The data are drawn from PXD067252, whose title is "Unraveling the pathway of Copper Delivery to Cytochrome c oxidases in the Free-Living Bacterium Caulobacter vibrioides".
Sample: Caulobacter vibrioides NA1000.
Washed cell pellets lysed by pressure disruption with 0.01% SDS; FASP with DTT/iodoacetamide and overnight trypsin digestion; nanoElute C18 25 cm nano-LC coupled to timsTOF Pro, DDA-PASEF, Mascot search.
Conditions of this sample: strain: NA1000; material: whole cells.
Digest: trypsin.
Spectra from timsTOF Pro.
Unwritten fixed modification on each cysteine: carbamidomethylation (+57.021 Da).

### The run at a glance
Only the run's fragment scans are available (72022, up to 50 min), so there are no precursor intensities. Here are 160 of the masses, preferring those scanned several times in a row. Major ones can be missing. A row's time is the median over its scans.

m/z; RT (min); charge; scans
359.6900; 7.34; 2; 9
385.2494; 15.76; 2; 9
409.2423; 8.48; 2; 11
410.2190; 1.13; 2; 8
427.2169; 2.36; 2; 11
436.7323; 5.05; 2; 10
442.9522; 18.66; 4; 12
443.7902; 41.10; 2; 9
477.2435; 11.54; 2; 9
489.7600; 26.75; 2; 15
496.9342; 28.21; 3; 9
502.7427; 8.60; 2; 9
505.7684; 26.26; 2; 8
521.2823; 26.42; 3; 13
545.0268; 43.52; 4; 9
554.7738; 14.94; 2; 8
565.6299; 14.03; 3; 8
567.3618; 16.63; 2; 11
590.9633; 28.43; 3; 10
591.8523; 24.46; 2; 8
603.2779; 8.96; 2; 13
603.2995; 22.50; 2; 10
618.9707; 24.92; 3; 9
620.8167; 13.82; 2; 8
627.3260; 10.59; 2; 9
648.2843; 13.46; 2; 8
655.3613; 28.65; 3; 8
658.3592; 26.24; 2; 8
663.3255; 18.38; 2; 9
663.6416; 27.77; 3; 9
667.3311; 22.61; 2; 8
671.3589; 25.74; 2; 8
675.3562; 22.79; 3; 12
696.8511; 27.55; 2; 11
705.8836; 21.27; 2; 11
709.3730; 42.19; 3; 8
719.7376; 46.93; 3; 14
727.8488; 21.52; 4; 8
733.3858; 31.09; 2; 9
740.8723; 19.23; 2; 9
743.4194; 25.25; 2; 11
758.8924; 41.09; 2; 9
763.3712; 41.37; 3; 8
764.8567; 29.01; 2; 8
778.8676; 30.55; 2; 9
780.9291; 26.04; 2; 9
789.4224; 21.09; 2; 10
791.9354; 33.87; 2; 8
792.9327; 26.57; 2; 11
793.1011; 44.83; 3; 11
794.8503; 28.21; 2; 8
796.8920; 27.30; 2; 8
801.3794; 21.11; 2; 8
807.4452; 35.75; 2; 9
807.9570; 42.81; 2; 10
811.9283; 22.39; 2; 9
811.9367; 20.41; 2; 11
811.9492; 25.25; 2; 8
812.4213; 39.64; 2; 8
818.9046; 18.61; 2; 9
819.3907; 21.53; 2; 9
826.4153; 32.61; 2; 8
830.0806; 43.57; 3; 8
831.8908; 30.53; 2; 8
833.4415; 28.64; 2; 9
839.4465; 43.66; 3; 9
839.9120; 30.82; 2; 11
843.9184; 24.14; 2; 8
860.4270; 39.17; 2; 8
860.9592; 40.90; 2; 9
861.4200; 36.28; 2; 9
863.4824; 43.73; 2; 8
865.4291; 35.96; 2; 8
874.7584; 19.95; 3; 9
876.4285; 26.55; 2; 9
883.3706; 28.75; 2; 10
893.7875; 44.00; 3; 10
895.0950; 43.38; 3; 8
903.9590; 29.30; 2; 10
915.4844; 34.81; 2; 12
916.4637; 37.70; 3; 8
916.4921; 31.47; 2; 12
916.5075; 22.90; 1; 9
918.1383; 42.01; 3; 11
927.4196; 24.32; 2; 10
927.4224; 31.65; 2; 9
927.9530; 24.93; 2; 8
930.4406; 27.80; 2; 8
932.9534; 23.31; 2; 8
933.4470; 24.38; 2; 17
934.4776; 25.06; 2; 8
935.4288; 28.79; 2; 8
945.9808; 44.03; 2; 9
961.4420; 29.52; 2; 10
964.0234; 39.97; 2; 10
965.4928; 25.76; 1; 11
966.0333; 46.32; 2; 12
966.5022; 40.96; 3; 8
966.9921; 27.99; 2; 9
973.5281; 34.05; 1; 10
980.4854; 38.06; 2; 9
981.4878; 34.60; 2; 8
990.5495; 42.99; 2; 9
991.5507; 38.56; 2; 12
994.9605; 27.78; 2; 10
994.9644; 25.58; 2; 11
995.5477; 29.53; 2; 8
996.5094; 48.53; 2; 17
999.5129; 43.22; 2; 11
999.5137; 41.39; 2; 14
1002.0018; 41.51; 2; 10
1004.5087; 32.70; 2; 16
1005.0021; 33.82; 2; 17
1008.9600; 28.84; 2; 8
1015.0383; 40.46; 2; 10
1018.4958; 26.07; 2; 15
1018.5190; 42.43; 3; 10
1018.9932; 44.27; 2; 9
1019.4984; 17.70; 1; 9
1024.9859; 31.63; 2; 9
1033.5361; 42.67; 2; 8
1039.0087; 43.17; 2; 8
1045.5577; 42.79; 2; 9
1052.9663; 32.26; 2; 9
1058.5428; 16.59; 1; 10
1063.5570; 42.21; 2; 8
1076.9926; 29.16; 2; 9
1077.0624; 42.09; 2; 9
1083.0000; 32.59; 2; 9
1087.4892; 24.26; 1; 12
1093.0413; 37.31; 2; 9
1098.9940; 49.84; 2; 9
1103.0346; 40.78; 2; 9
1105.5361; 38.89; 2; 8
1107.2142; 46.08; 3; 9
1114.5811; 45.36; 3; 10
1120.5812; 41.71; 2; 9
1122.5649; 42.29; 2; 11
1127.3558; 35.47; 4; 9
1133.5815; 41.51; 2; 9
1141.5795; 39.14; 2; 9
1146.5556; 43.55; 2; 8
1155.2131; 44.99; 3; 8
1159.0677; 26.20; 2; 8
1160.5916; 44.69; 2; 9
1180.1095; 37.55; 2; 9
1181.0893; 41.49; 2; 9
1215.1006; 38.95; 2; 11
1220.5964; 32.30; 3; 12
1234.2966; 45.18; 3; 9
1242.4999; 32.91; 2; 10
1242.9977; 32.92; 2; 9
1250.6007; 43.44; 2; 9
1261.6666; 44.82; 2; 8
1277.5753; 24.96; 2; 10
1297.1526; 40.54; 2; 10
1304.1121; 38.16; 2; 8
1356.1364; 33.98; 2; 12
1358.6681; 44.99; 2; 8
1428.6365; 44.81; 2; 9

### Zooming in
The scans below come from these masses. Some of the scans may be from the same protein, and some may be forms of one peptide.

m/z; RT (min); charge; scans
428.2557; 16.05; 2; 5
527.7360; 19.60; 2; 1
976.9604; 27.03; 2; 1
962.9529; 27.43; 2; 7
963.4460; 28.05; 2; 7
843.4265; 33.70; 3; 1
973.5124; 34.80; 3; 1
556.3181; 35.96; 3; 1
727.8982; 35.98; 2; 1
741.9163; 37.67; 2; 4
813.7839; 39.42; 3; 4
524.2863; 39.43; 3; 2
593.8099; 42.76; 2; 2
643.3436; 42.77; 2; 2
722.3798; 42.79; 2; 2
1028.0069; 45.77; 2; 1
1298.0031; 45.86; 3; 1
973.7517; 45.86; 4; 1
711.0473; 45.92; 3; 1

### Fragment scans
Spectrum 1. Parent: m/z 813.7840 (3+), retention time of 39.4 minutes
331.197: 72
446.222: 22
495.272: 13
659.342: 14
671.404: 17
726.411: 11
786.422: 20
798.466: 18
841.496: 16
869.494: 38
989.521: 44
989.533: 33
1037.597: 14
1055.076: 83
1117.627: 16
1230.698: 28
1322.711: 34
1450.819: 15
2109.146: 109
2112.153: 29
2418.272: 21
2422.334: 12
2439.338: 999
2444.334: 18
Call: AVRPVFQAPAGDLKPFVSIDPSK
How sure: 90%
Source protein: Homoserine dehydrogenase (CCNA_01447, A0A0H3C7Y3)
Fragment matches: y3 at 331.197, y4 at 446.222, y9++ at 495.272, int(PFVSID) at 659.342, b7 at 798.466, b8 at 869.494, y9 at 989.533, b10 at 1037.597, b20++ at 1055.076, y10 at 1117.627, y11 at 1230.698, b13 at 1322.711, b14 at 1450.819, b20 at 2109.146, p at 2439.338

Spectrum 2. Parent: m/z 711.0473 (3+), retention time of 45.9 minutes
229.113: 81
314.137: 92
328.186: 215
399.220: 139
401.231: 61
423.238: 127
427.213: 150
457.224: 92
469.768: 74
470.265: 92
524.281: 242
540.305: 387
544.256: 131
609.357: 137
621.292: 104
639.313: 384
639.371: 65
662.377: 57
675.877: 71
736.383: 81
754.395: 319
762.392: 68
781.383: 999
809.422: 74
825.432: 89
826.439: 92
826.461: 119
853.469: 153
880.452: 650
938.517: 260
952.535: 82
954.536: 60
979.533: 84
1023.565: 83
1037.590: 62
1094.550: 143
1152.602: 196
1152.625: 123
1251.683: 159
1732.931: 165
Call: LDVAPISEIVDVVAADTFTR
How sure: 99%
Source protein: Electron transfer flavoprotein subunit alpha (CCNA_00763, A0A0H3C7R1)
Fragment matches: b3 at 328.186, b4 at 399.220, y3 at 423.238, y4 at 524.281, int(PISEI) at 540.305, b6 at 609.357, y5-H2O at 621.292, y5 at 639.313, int(PISEIV) at 639.371, y7 at 781.383, y15-H2O++ at 809.422, b8 at 825.432, b8 iso1 at 826.439, y8 at 880.452, b9 at 938.517, y9 at 979.533, b10 at 1037.590, y10 at 1094.550, b11 at 1152.625, b12 at 1251.683, y16 at 1732.931

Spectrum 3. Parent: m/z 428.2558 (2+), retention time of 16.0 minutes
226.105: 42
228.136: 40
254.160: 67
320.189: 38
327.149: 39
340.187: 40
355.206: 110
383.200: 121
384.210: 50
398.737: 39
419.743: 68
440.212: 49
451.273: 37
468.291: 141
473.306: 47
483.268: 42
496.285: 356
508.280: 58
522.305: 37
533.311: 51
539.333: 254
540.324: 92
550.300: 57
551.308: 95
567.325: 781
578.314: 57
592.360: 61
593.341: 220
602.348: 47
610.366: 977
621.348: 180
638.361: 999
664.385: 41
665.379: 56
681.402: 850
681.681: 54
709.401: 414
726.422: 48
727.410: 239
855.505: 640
Call: RPELAAAK
How sure: 99%
Source protein: Electron transfer flavoprotein subunit alpha (CCNA_00763, A0A0H3C7R1)
Fragment matches: b2 at 254.160, int(PEL) at 340.187, b7++ at 355.206, b3 at 383.200, p-NH3++ at 419.743, a4 at 468.291, y5 at 473.306, b4 at 496.285, b5-NH3 at 550.300, b5 at 567.325, y6 at 602.348, a6 at 610.366, b6 at 638.361, a7 at 681.402, b7 at 709.401, p at 855.505

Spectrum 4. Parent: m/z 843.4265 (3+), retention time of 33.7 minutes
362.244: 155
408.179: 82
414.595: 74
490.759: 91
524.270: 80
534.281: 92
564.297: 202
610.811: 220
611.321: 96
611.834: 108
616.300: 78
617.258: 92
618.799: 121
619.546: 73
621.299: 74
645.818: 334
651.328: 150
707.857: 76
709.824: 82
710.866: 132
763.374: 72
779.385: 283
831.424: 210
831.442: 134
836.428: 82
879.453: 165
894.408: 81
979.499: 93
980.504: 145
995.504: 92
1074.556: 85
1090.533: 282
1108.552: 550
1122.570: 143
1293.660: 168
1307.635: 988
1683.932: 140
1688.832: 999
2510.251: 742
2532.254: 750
Call: DTFTRPIYAGNALETVQSSDSKK
How sure: 99%
Source protein: Electron transfer flavoprotein subunit alpha (CCNA_00763, A0A0H3C7R1)
Fragment matches: y3 at 362.244, b9-H2O++ at 524.270, y5 at 564.297, y11++ at 611.321, b11++ at 618.799, b5 at 621.299, b12-NH3++ at 645.818, y6 at 651.328, b13++ at 710.866, y7 at 779.385, b7 at 831.442, y9 at 979.499, y20-NH3++ at 1074.556, y10-H2O at 1090.533, y10 at 1108.552, b10 at 1122.570, b12 at 1307.635

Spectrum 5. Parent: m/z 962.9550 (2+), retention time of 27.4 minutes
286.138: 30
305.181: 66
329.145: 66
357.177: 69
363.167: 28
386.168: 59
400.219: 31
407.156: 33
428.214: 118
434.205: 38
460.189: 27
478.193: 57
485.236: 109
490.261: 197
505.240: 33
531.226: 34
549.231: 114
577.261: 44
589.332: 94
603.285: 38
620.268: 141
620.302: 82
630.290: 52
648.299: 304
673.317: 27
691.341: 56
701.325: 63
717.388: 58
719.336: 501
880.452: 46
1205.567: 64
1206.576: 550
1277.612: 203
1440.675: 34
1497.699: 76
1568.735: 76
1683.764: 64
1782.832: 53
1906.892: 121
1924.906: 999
Call: AAVDAGYAPNDYQVGQTGK
How sure: 99%
Source protein: Electron transfer flavoprotein subunit alpha (CCNA_00763, A0A0H3C7R1)
Fragment matches: int(AVD) at 286.138, y3 at 305.181, b4 at 357.177, int(AGYA) at 363.167, a5 at 400.219, int(DYQ) at 407.156, b5 at 428.214, b6 at 485.236, y5 at 490.261, y6 at 589.332, a7 at 620.302, b7-H2O at 630.290, b7 at 648.299, a8 at 691.341, b8-H2O at 701.325, y7 at 717.388, b8 at 719.336, y8 at 880.452, y11 at 1206.576, y12 at 1277.612, y13 at 1440.675, y14 at 1497.699, y15 at 1568.735, y16 at 1683.764, y17 at 1782.832, p at 1924.906

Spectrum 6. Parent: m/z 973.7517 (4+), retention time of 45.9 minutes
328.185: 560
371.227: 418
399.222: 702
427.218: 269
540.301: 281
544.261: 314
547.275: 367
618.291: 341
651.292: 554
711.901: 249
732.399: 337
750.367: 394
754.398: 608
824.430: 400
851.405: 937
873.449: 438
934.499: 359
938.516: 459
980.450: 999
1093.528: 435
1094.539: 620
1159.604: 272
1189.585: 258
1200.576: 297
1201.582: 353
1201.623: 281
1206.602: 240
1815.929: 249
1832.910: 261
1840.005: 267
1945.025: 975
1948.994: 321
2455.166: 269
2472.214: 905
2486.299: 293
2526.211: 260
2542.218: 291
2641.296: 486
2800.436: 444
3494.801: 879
Compared with scan 2, this peptide measures about 1760.86 Da heavier. Shared peaks include scan 2's b3, b4 and b9. Shifted by that mass: that scan's y7 to 2542.218 (y24 here), y8 to 2641.296 (y25 here).
Call: LDVAPISEIVDVVAADTFTRPIYAGNALETVQSSDSK
How sure: 85%
Lower-ranked matches: something else, 15%
Source protein: Electron transfer flavoprotein subunit alpha (CCNA_00763, A0A0H3C7R1)
Fragment matches: b3 at 328.185, a4 at 371.227, b4 at 399.222, int(PISE) at 427.218, int(PISEI) at 540.301, y10++ at 547.275, y6 at 651.292, y7 at 750.367, y8 at 851.405, b9 at 938.516, y9 at 980.450, y10 at 1093.528, y22++ at 1200.576, b23 at 2486.299, y24 at 2542.218, y25 at 2641.296

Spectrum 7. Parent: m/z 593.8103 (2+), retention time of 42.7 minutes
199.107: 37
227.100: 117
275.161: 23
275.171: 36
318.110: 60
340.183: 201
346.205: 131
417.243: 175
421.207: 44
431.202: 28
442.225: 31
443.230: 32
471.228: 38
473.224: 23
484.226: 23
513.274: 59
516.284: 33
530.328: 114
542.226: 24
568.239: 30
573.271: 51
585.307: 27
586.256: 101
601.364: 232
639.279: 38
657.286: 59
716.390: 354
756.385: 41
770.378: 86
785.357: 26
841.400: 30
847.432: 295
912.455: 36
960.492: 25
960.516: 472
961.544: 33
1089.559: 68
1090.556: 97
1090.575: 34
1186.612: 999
Call: PELMDALAAAGK
How sure: 99%
Source protein: Electron transfer flavoprotein subunit alpha (CCNA_00763, A0A0H3C7R1)
Fragment matches: a2 at 199.107, b2 at 227.100, y3 at 275.171, int(MDA) at 318.110, b3 at 340.183, y4 at 346.205, y5 at 417.243, a4 at 443.230, b4 at 471.228, y6 at 530.328, b5-H2O at 568.239, p-NH3++ at 585.307, b5 at 586.256, y7 at 601.364, b6-H2O at 639.279, b6 at 657.286, y8 at 716.390, b7 at 770.378, b8 at 841.400, y9 at 847.432, b9 at 912.455, y10 at 960.516, y11 at 1089.559, p at 1186.612

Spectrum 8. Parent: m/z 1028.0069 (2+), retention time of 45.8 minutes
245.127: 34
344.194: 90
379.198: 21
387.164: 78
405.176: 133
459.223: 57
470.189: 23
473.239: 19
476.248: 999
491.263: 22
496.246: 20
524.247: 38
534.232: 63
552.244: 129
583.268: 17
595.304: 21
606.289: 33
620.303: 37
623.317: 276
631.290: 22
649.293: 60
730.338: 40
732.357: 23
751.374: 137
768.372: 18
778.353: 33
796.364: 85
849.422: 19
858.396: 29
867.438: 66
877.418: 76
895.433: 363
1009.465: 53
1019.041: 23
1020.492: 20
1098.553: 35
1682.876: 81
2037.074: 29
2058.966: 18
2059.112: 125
Call: DADAPIFQVADFGLVADYK
How sure: 90%
Source protein: Electron transfer flavoprotein subunit alpha (CCNA_00763, A0A0H3C7R1)
Fragment matches: b5 at 470.189, y4 at 496.246, b6 at 583.268, y5 at 595.304, b7 at 730.338, b8 at 858.396, y10 at 1098.553, y15 at 1682.876

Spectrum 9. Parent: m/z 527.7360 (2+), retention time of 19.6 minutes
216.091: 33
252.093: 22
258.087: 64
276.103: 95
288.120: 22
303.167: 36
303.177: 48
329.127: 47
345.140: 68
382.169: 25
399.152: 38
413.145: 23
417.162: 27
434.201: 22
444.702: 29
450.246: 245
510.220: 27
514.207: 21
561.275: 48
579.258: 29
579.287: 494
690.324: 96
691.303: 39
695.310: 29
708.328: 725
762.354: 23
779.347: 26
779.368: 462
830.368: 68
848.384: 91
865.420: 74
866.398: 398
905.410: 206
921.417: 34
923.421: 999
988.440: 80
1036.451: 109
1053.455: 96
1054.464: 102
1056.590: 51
Call: MGSAEEFQR
How sure: 99%
Source protein: Electron transfer flavoprotein subunit alpha (CCNA_00763, A0A0H3C7R1)
Fragment matches: b3-H2O at 258.087, b3 at 276.103, int(SAE) at 288.120, y2 at 303.177, b4-H2O at 329.127, int(GSAE) at 345.140, int(SAEE) at 417.162, y3 at 450.246, y4-H2O at 561.275, y4 at 579.287, y5-H2O at 690.324, y5-NH3 at 691.303, y5 at 708.328, y6 at 779.368, y7-H2O at 848.384, y7 at 866.398, y8-H2O at 905.410, y8 at 923.421, p at 1054.464

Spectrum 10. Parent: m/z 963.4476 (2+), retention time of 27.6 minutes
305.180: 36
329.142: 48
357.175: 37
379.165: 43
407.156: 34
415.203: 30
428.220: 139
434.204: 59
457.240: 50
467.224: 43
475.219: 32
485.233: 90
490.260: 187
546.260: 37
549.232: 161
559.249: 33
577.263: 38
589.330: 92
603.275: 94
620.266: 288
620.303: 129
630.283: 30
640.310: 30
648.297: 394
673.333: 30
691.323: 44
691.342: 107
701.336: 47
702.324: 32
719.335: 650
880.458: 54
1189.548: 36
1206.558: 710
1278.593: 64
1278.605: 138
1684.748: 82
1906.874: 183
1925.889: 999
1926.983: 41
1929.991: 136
Compared with scan 5, the neutral mass is about 0.99 Da heavier. Shared peaks include scan 5's b5, b6, b7, b8, y3, y5, y6 and y8. Moved by the same mass: that scan's y12 to 1278.593, y16 to 1684.748.
Call: AAVDAGYAPN[Deamidated]DYQVGQTGK
How sure: 90%
Source protein: Electron transfer flavoprotein subunit alpha (CCNA_00763, A0A0H3C7R1)
Fragment matches: y3 at 305.180, b4 at 357.175, int(DYQ) at 407.156, b5 at 428.220, a6 at 457.240, b6-H2O at 467.224, b6 at 485.233, y5 at 490.260, y6 at 589.330, a7 at 620.303, b7-H2O at 630.283, b7 at 648.297, a8 at 691.342, b8-H2O at 701.336, b8 at 719.335, y8 at 880.458, y11-H2O at 1189.548, y12 at 1278.593, y16 at 1684.748, p at 1925.889

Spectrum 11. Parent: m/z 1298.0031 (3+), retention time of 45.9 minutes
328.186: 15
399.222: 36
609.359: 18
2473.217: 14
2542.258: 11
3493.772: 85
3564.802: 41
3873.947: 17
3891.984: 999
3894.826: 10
Call: LDVAPISEIVDVVAADTFTRPIYAGNALETVQSSDSK
How sure: 30%
Lower-ranked matches: LDVAPISDIVEVVAADTFTRPIYAGNALETVQSSDSK, 30%; something else, 40%
Source protein: Electron transfer flavoprotein subunit alpha (CCNA_00763, A0A0H3C7R1), if the peptide is right
Fragment matches, taking the likeliest candidate: b3 at 328.186, b4 at 399.222, b6 at 609.359, y33 at 3493.772, y34 at 3564.802, p at 3891.984

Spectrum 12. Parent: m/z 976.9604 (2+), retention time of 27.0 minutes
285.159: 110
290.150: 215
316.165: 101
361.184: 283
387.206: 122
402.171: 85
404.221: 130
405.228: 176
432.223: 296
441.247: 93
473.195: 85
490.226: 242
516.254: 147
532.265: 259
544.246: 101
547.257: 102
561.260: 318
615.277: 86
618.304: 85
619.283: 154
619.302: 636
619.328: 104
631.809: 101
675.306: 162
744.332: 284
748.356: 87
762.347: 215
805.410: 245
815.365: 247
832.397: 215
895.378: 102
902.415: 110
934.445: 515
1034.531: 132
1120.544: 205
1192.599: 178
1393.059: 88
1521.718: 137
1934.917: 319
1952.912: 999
Call: FAAAAEGGSASVESVSGADAAK
How sure: 99%
Source protein: Electron transfer flavoprotein subunit alpha (CCNA_00763, A0A0H3C7R1)
Fragment matches: b3 at 290.150, b4 at 361.184, y4 at 404.221, b5 at 432.223, y6 at 532.265, b6 at 561.260, y7 at 619.302, b8 at 675.306, b9-H2O at 744.332, b9 at 762.347, y9 at 805.410, b10-H2O at 815.365, y19++ at 832.397, b11-H2O at 902.415, y10 at 934.445, y12 at 1120.544, y17 at 1521.718, p at 1952.912

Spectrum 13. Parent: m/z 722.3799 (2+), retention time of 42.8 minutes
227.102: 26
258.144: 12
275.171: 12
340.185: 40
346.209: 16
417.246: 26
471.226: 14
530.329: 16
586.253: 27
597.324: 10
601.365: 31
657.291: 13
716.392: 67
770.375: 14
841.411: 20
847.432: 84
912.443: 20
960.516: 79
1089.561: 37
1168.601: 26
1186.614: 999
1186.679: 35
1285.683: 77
Against scan 7, this peptide measures about 257.14 Da heavier. Shared peaks include scan 7's y4, y5, y6, y7, y8, y9, y10 and y11. Moved by the same mass: that scan's b3 to 597.324 (b6 here).
Call: SAVPELMDALAAAGK
How sure: 99%
Source protein: Electron transfer flavoprotein subunit alpha (CCNA_00763, A0A0H3C7R1)
Fragment matches: int(PE) at 227.102, b3 at 258.144, y3 at 275.171, int(PEL) at 340.185, y4 at 346.209, y5 at 417.246, int(PELM) at 471.226, y6 at 530.329, int(PELMD) at 586.253, b6 at 597.324, y7 at 601.365, int(PELMDA) at 657.291, y8 at 716.392, y9 at 847.432, y10 at 960.516, y11 at 1089.561, y12-H2O at 1168.601, y12 at 1186.614, y13 at 1285.683

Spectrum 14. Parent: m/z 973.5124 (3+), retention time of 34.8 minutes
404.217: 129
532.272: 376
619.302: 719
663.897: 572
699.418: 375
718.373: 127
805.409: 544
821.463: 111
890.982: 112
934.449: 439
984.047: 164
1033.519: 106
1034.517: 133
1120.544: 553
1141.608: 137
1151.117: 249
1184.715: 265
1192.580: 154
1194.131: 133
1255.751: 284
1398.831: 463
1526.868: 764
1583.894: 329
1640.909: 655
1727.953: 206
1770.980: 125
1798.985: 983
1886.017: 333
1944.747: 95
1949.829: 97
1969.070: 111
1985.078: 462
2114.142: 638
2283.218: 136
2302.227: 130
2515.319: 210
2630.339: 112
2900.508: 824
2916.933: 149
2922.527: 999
Relative to scan 12, this peptide measures about 965.61 Da heavier. Shared peaks include scan 12's y4, y6, y7, y9, y10 and y12. Shifted by that mass: scan 12's b3 to 1255.751 (b12 here), b6 to 1526.868 (b15 here), b8 to 1640.909 (b17 here), b9 to 1727.953 (b18 here).
Call: KVITVRPTAFAAAAEGGSASVESVSGADAAK
How sure: 99%
Source protein: Electron transfer flavoprotein subunit alpha (CCNA_00763, A0A0H3C7R1)
Fragment matches: y4 at 404.217, y6 at 532.272, y7 at 619.302, b13++ at 663.897, b14++ at 699.418, y8 at 718.373, y9 at 805.409, b19-H2O++ at 890.982, y10 at 934.449, b21-H2O++ at 984.047, y11 at 1033.519, y11 iso1 at 1034.517, y12 at 1120.544, b24-H2O++ at 1141.608, b11 at 1184.715, b25++ at 1194.131, b12 at 1255.751, b15 at 1526.868, b16 at 1583.894, b17 at 1640.909, b18 at 1727.953, a19 at 1770.980, b19 at 1798.985, b20 at 1886.017, b21 at 1985.078, b22 at 2114.142, b24-NH3 at 2283.218, b27 at 2515.319, b28 at 2630.339

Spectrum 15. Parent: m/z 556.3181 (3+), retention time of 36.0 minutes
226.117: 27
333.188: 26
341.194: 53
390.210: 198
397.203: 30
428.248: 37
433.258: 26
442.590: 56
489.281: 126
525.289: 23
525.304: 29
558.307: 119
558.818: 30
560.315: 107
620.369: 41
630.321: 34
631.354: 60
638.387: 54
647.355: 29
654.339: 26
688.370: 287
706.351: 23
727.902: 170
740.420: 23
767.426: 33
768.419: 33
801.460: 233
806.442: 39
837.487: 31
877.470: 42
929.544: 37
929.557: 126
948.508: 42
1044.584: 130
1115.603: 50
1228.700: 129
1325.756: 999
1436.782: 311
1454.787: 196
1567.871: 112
Call: VIEPLADKLGAAVGASR
How sure: 99%
Source protein: Electron transfer flavoprotein subunit alpha (CCNA_00763, A0A0H3C7R1)
Fragment matches: y3 at 333.188, y4 at 390.210, int(LADK) at 428.248, y14+++ at 442.590, y5 at 489.281, int(PLADK) at 525.304, y12++ at 558.307, y6 at 560.315, y7 at 631.354, int(PLADKL) at 638.387, y8 at 688.370, y15++ at 727.902, y9 at 801.460, y10 at 929.557, y11 at 1044.584, y12 at 1115.603, y13 at 1228.700, y14 at 1325.756, y15-H2O at 1436.782, y15 at 1454.787, y16 at 1567.871

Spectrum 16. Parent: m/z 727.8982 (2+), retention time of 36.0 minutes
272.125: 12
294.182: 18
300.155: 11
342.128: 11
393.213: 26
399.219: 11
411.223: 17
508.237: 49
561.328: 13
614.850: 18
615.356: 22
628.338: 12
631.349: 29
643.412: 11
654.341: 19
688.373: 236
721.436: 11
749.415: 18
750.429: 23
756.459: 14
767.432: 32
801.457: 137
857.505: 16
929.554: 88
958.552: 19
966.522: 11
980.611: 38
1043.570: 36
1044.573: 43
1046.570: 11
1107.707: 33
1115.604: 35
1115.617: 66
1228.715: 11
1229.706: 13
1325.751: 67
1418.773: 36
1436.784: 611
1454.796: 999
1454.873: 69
Compared with scan 15, the neutral mass is about 212.15 Da lighter. Shared peaks include that scan's y7, y8, y9, y10, y11, y12, y13 and y14.
Call: EPLADKLGAAVGASR
How sure: 99%
Source protein: Electron transfer flavoprotein subunit alpha (CCNA_00763, A0A0H3C7R1)
Fragment matches: int(LAD) at 300.155, b4-H2O at 393.213, b4 at 411.223, b5-H2O at 508.237, y13++ at 614.850, y13++ iso1 at 615.356, y7 at 631.349, b6 at 654.341, y8 at 688.373, b7-H2O at 749.415, b7 at 767.432, y9 at 801.457, y10 at 929.554, b10 at 966.522, y11 at 1044.573, y12 at 1115.617, y13 at 1228.715, y14 at 1325.751, p at 1454.796

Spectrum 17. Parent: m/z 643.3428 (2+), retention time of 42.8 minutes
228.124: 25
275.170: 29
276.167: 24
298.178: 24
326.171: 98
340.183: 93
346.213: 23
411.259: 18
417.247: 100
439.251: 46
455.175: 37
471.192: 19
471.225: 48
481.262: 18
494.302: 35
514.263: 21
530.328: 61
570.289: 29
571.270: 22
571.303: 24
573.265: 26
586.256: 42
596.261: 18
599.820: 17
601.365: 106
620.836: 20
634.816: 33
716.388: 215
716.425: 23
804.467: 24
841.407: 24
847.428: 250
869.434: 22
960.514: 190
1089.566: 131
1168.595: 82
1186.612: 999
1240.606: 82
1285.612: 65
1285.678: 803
Against scan 7, the neutral mass is about 99.07 Da heavier. The peaks in common include scan 7's y4, y5, y6, y7, y8, y9, y10 and y11. Shifted by that mass: scan 7's b2 to 326.171 (b3 here), b3 to 439.251 (b4 here), b4 to 570.289 (b5 here), b7 to 869.434 (b8 here).
Call: VPELMDALAAAGK
How sure: 99%
Source protein: Electron transfer flavoprotein subunit alpha (CCNA_00763, A0A0H3C7R1)
Fragment matches: y3 at 275.170, a3 at 298.178, b3 at 326.171, int(PEL) at 340.183, y4 at 346.213, a4 at 411.259, y5 at 417.247, b4 at 439.251, int(PELM) at 471.225, y6 at 530.328, b5 at 570.289, int(PELMD) at 586.256, y7 at 601.365, y8 at 716.388, y9 at 847.428, b8 at 869.434, y10 at 960.514, y11 at 1089.566, y12-H2O at 1168.595, y12 at 1186.612, p at 1285.678

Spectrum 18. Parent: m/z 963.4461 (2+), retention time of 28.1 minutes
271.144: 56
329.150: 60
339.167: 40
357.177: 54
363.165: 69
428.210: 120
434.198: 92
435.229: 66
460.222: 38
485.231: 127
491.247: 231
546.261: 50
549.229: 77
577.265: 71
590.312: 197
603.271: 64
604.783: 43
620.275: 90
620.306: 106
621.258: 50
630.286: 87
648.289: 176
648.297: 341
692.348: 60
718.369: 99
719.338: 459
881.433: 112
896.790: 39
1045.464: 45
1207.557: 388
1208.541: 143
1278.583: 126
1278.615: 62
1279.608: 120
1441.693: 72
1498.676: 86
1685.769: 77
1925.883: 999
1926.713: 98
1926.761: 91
Same precursor as scan 10 and at about the same time. A modification may sit on another residue here, which would move the fragments between the two sites. The peaks in common include that scan's b4, b5, b6, b7, b8 and y12.
Call: AAVDAGYAPNDYQVGQ[Deamidated]TGK
How sure: 90%
Source protein: Electron transfer flavoprotein subunit alpha (CCNA_00763, A0A0H3C7R1)
Fragment matches: b4-H2O at 339.167, b4 at 357.177, int(AGYA) at 363.165, b5 at 428.210, b6 at 485.231, y5 at 491.247, y6 at 590.312, a7 at 620.306, b7-H2O at 630.286, b7 at 648.297, y7 at 718.369, b8 at 719.338, y8 at 881.433, b11 at 1045.464, y11 at 1207.557, b12 at 1208.541, y12 at 1278.583, y14 at 1498.676, p at 1925.883

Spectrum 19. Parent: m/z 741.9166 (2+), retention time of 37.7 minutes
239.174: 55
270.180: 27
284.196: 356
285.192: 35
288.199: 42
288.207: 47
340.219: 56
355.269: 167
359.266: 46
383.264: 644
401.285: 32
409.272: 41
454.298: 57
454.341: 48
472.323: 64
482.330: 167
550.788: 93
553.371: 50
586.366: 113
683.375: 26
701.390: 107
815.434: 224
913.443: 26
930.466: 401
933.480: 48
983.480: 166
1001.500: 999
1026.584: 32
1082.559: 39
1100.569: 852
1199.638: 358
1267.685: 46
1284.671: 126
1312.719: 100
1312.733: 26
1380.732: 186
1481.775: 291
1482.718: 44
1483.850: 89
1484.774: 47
Call: AVLVVADNDNALLR
How sure: 99%
Source protein: Electron transfer flavoprotein subunit alpha (CCNA_00763, A0A0H3C7R1)
Fragment matches: int(VVA) at 270.180, b3 at 284.196, y2 at 288.199, a4 at 355.269, b4 at 383.264, y3 at 401.285, a5 at 454.341, y4 at 472.323, b5 at 482.330, y10++ at 550.788, b6 at 553.371, y5 at 586.366, y6-H2O at 683.375, y6 at 701.390, y7 at 815.434, y8-NH3 at 913.443, y8 at 930.466, y9-H2O at 983.480, y9 at 1001.500, b11 at 1082.559, y10 at 1100.569, y11 at 1199.638, y12 at 1312.719

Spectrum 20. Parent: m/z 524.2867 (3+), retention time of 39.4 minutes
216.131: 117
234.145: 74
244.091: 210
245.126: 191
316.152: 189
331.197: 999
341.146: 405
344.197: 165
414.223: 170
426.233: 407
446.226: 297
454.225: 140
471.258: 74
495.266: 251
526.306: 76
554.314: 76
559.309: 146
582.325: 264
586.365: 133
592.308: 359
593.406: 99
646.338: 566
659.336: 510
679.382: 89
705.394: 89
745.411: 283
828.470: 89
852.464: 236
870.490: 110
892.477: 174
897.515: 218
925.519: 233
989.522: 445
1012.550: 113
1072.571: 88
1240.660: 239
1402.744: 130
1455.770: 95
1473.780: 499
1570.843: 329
Compared with scan 1, this peptide measures about 868.49 Da lighter. Shared peaks include scan 1's y3, y4, y9 and y9++. Shifted by that mass: that scan's b13 to 454.225 (b5 here), b14 to 582.325 (b6 here), b20 to 1240.660 (b12 here).
Call: PAGDLKPFVSIDPSK
How sure: 99%
Source protein: Homoserine dehydrogenase (CCNA_01447, A0A0H3C7Y3)
Fragment matches: y2-H2O at 216.131, y2 at 234.145, int(AGD) at 244.091, int(PF) at 245.126, int(SID) at 316.152, y3 at 331.197, b4 at 341.146, int(PFV) at 344.197, a5 at 426.233, y4 at 446.226, b5 at 454.225, y9++ at 495.266, b11-H2O++ at 554.314, y5 at 559.309, b6 at 582.325, y6 at 646.338, int(PFVSID) at 659.336, b7 at 679.382, y7 at 745.411, y8 at 892.477, a9 at 897.515, b9 at 925.519, y9 at 989.522, b10 at 1012.550, b12 at 1240.660, y13 at 1402.744, y14-H2O at 1455.770, y14 at 1473.780, p at 1570.843

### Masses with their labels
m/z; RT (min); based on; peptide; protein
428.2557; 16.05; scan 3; RPELAAAK; Electron transfer flavoprotein subunit alpha (A0A0H3C7R1)
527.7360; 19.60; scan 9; MGSAEEFQR; Electron transfer flavoprotein subunit alpha (A0A0H3C7R1)
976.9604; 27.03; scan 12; FAAAAEGGSASVESVSGADAAK; Electron transfer flavoprotein subunit alpha (A0A0H3C7R1)
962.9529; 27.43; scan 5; AAVDAGYAPNDYQVGQTGK; Electron transfer flavoprotein subunit alpha (A0A0H3C7R1)
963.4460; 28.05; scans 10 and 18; AAVDAGYAPNDYQVGQ[Deamidated]TGK; Electron transfer flavoprotein subunit alpha (A0A0H3C7R1)
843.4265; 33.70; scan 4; DTFTRPIYAGNALETVQSSDSKK; Electron transfer flavoprotein subunit alpha (A0A0H3C7R1)
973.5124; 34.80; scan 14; KVITVRPTAFAAAAEGGSASVESVSGADAAK; Electron transfer flavoprotein subunit alpha (A0A0H3C7R1)
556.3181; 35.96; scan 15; VIEPLADKLGAAVGASR; Electron transfer flavoprotein subunit alpha (A0A0H3C7R1)
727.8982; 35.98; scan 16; EPLADKLGAAVGASR; Electron transfer flavoprotein subunit alpha (A0A0H3C7R1)
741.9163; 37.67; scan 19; AVLVVADNDNALLR; Electron transfer flavoprotein subunit alpha (A0A0H3C7R1)
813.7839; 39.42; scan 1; AVRPVFQAPAGDLKPFVSIDPSK; Homoserine dehydrogenase (A0A0H3C7Y3)
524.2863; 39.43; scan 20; PAGDLKPFVSIDPSK; Homoserine dehydrogenase (A0A0H3C7Y3)
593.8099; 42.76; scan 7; PELMDALAAAGK; Electron transfer flavoprotein subunit alpha (A0A0H3C7R1)
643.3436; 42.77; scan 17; VPELMDALAAAGK; Electron transfer flavoprotein subunit alpha (A0A0H3C7R1)
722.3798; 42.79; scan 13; SAVPELMDALAAAGK; Electron transfer flavoprotein subunit alpha (A0A0H3C7R1)
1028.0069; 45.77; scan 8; DADAPIFQVADFGLVADYK; Electron transfer flavoprotein subunit alpha (A0A0H3C7R1)
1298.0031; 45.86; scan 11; LDVAPISEIVDVVAADTFTRPIYAGNALETVQSSDSK (only a guess); Electron transfer flavoprotein subunit alpha (A0A0H3C7R1), if the peptide is right
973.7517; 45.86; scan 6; LDVAPISEIVDVVAADTFTRPIYAGNALETVQSSDSK; Electron transfer flavoprotein subunit alpha (A0A0H3C7R1)
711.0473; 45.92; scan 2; LDVAPISEIVDVVAADTFTR; Electron transfer flavoprotein subunit alpha (A0A0H3C7R1)

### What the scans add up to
- Scans 1 and 20: 2 peptides of Homoserine dehydrogenase (CCNA_01447, A0A0H3C7Y3). These scans cover residues 322-344 of its 429 residues.
- Scans 2, 3, 4, 5, 6, 7, 8, 9, 10, 12, 13, 14, 15, 16, 17, 18 and 19: 15 peptides of Electron transfer flavoprotein subunit alpha (CCNA_00763, A0A0H3C7R1). These scans cover residues 2-15, 106-173, 186-193, 202-246 and 280-313 of its 313 residues. Scan 11 may belong here too.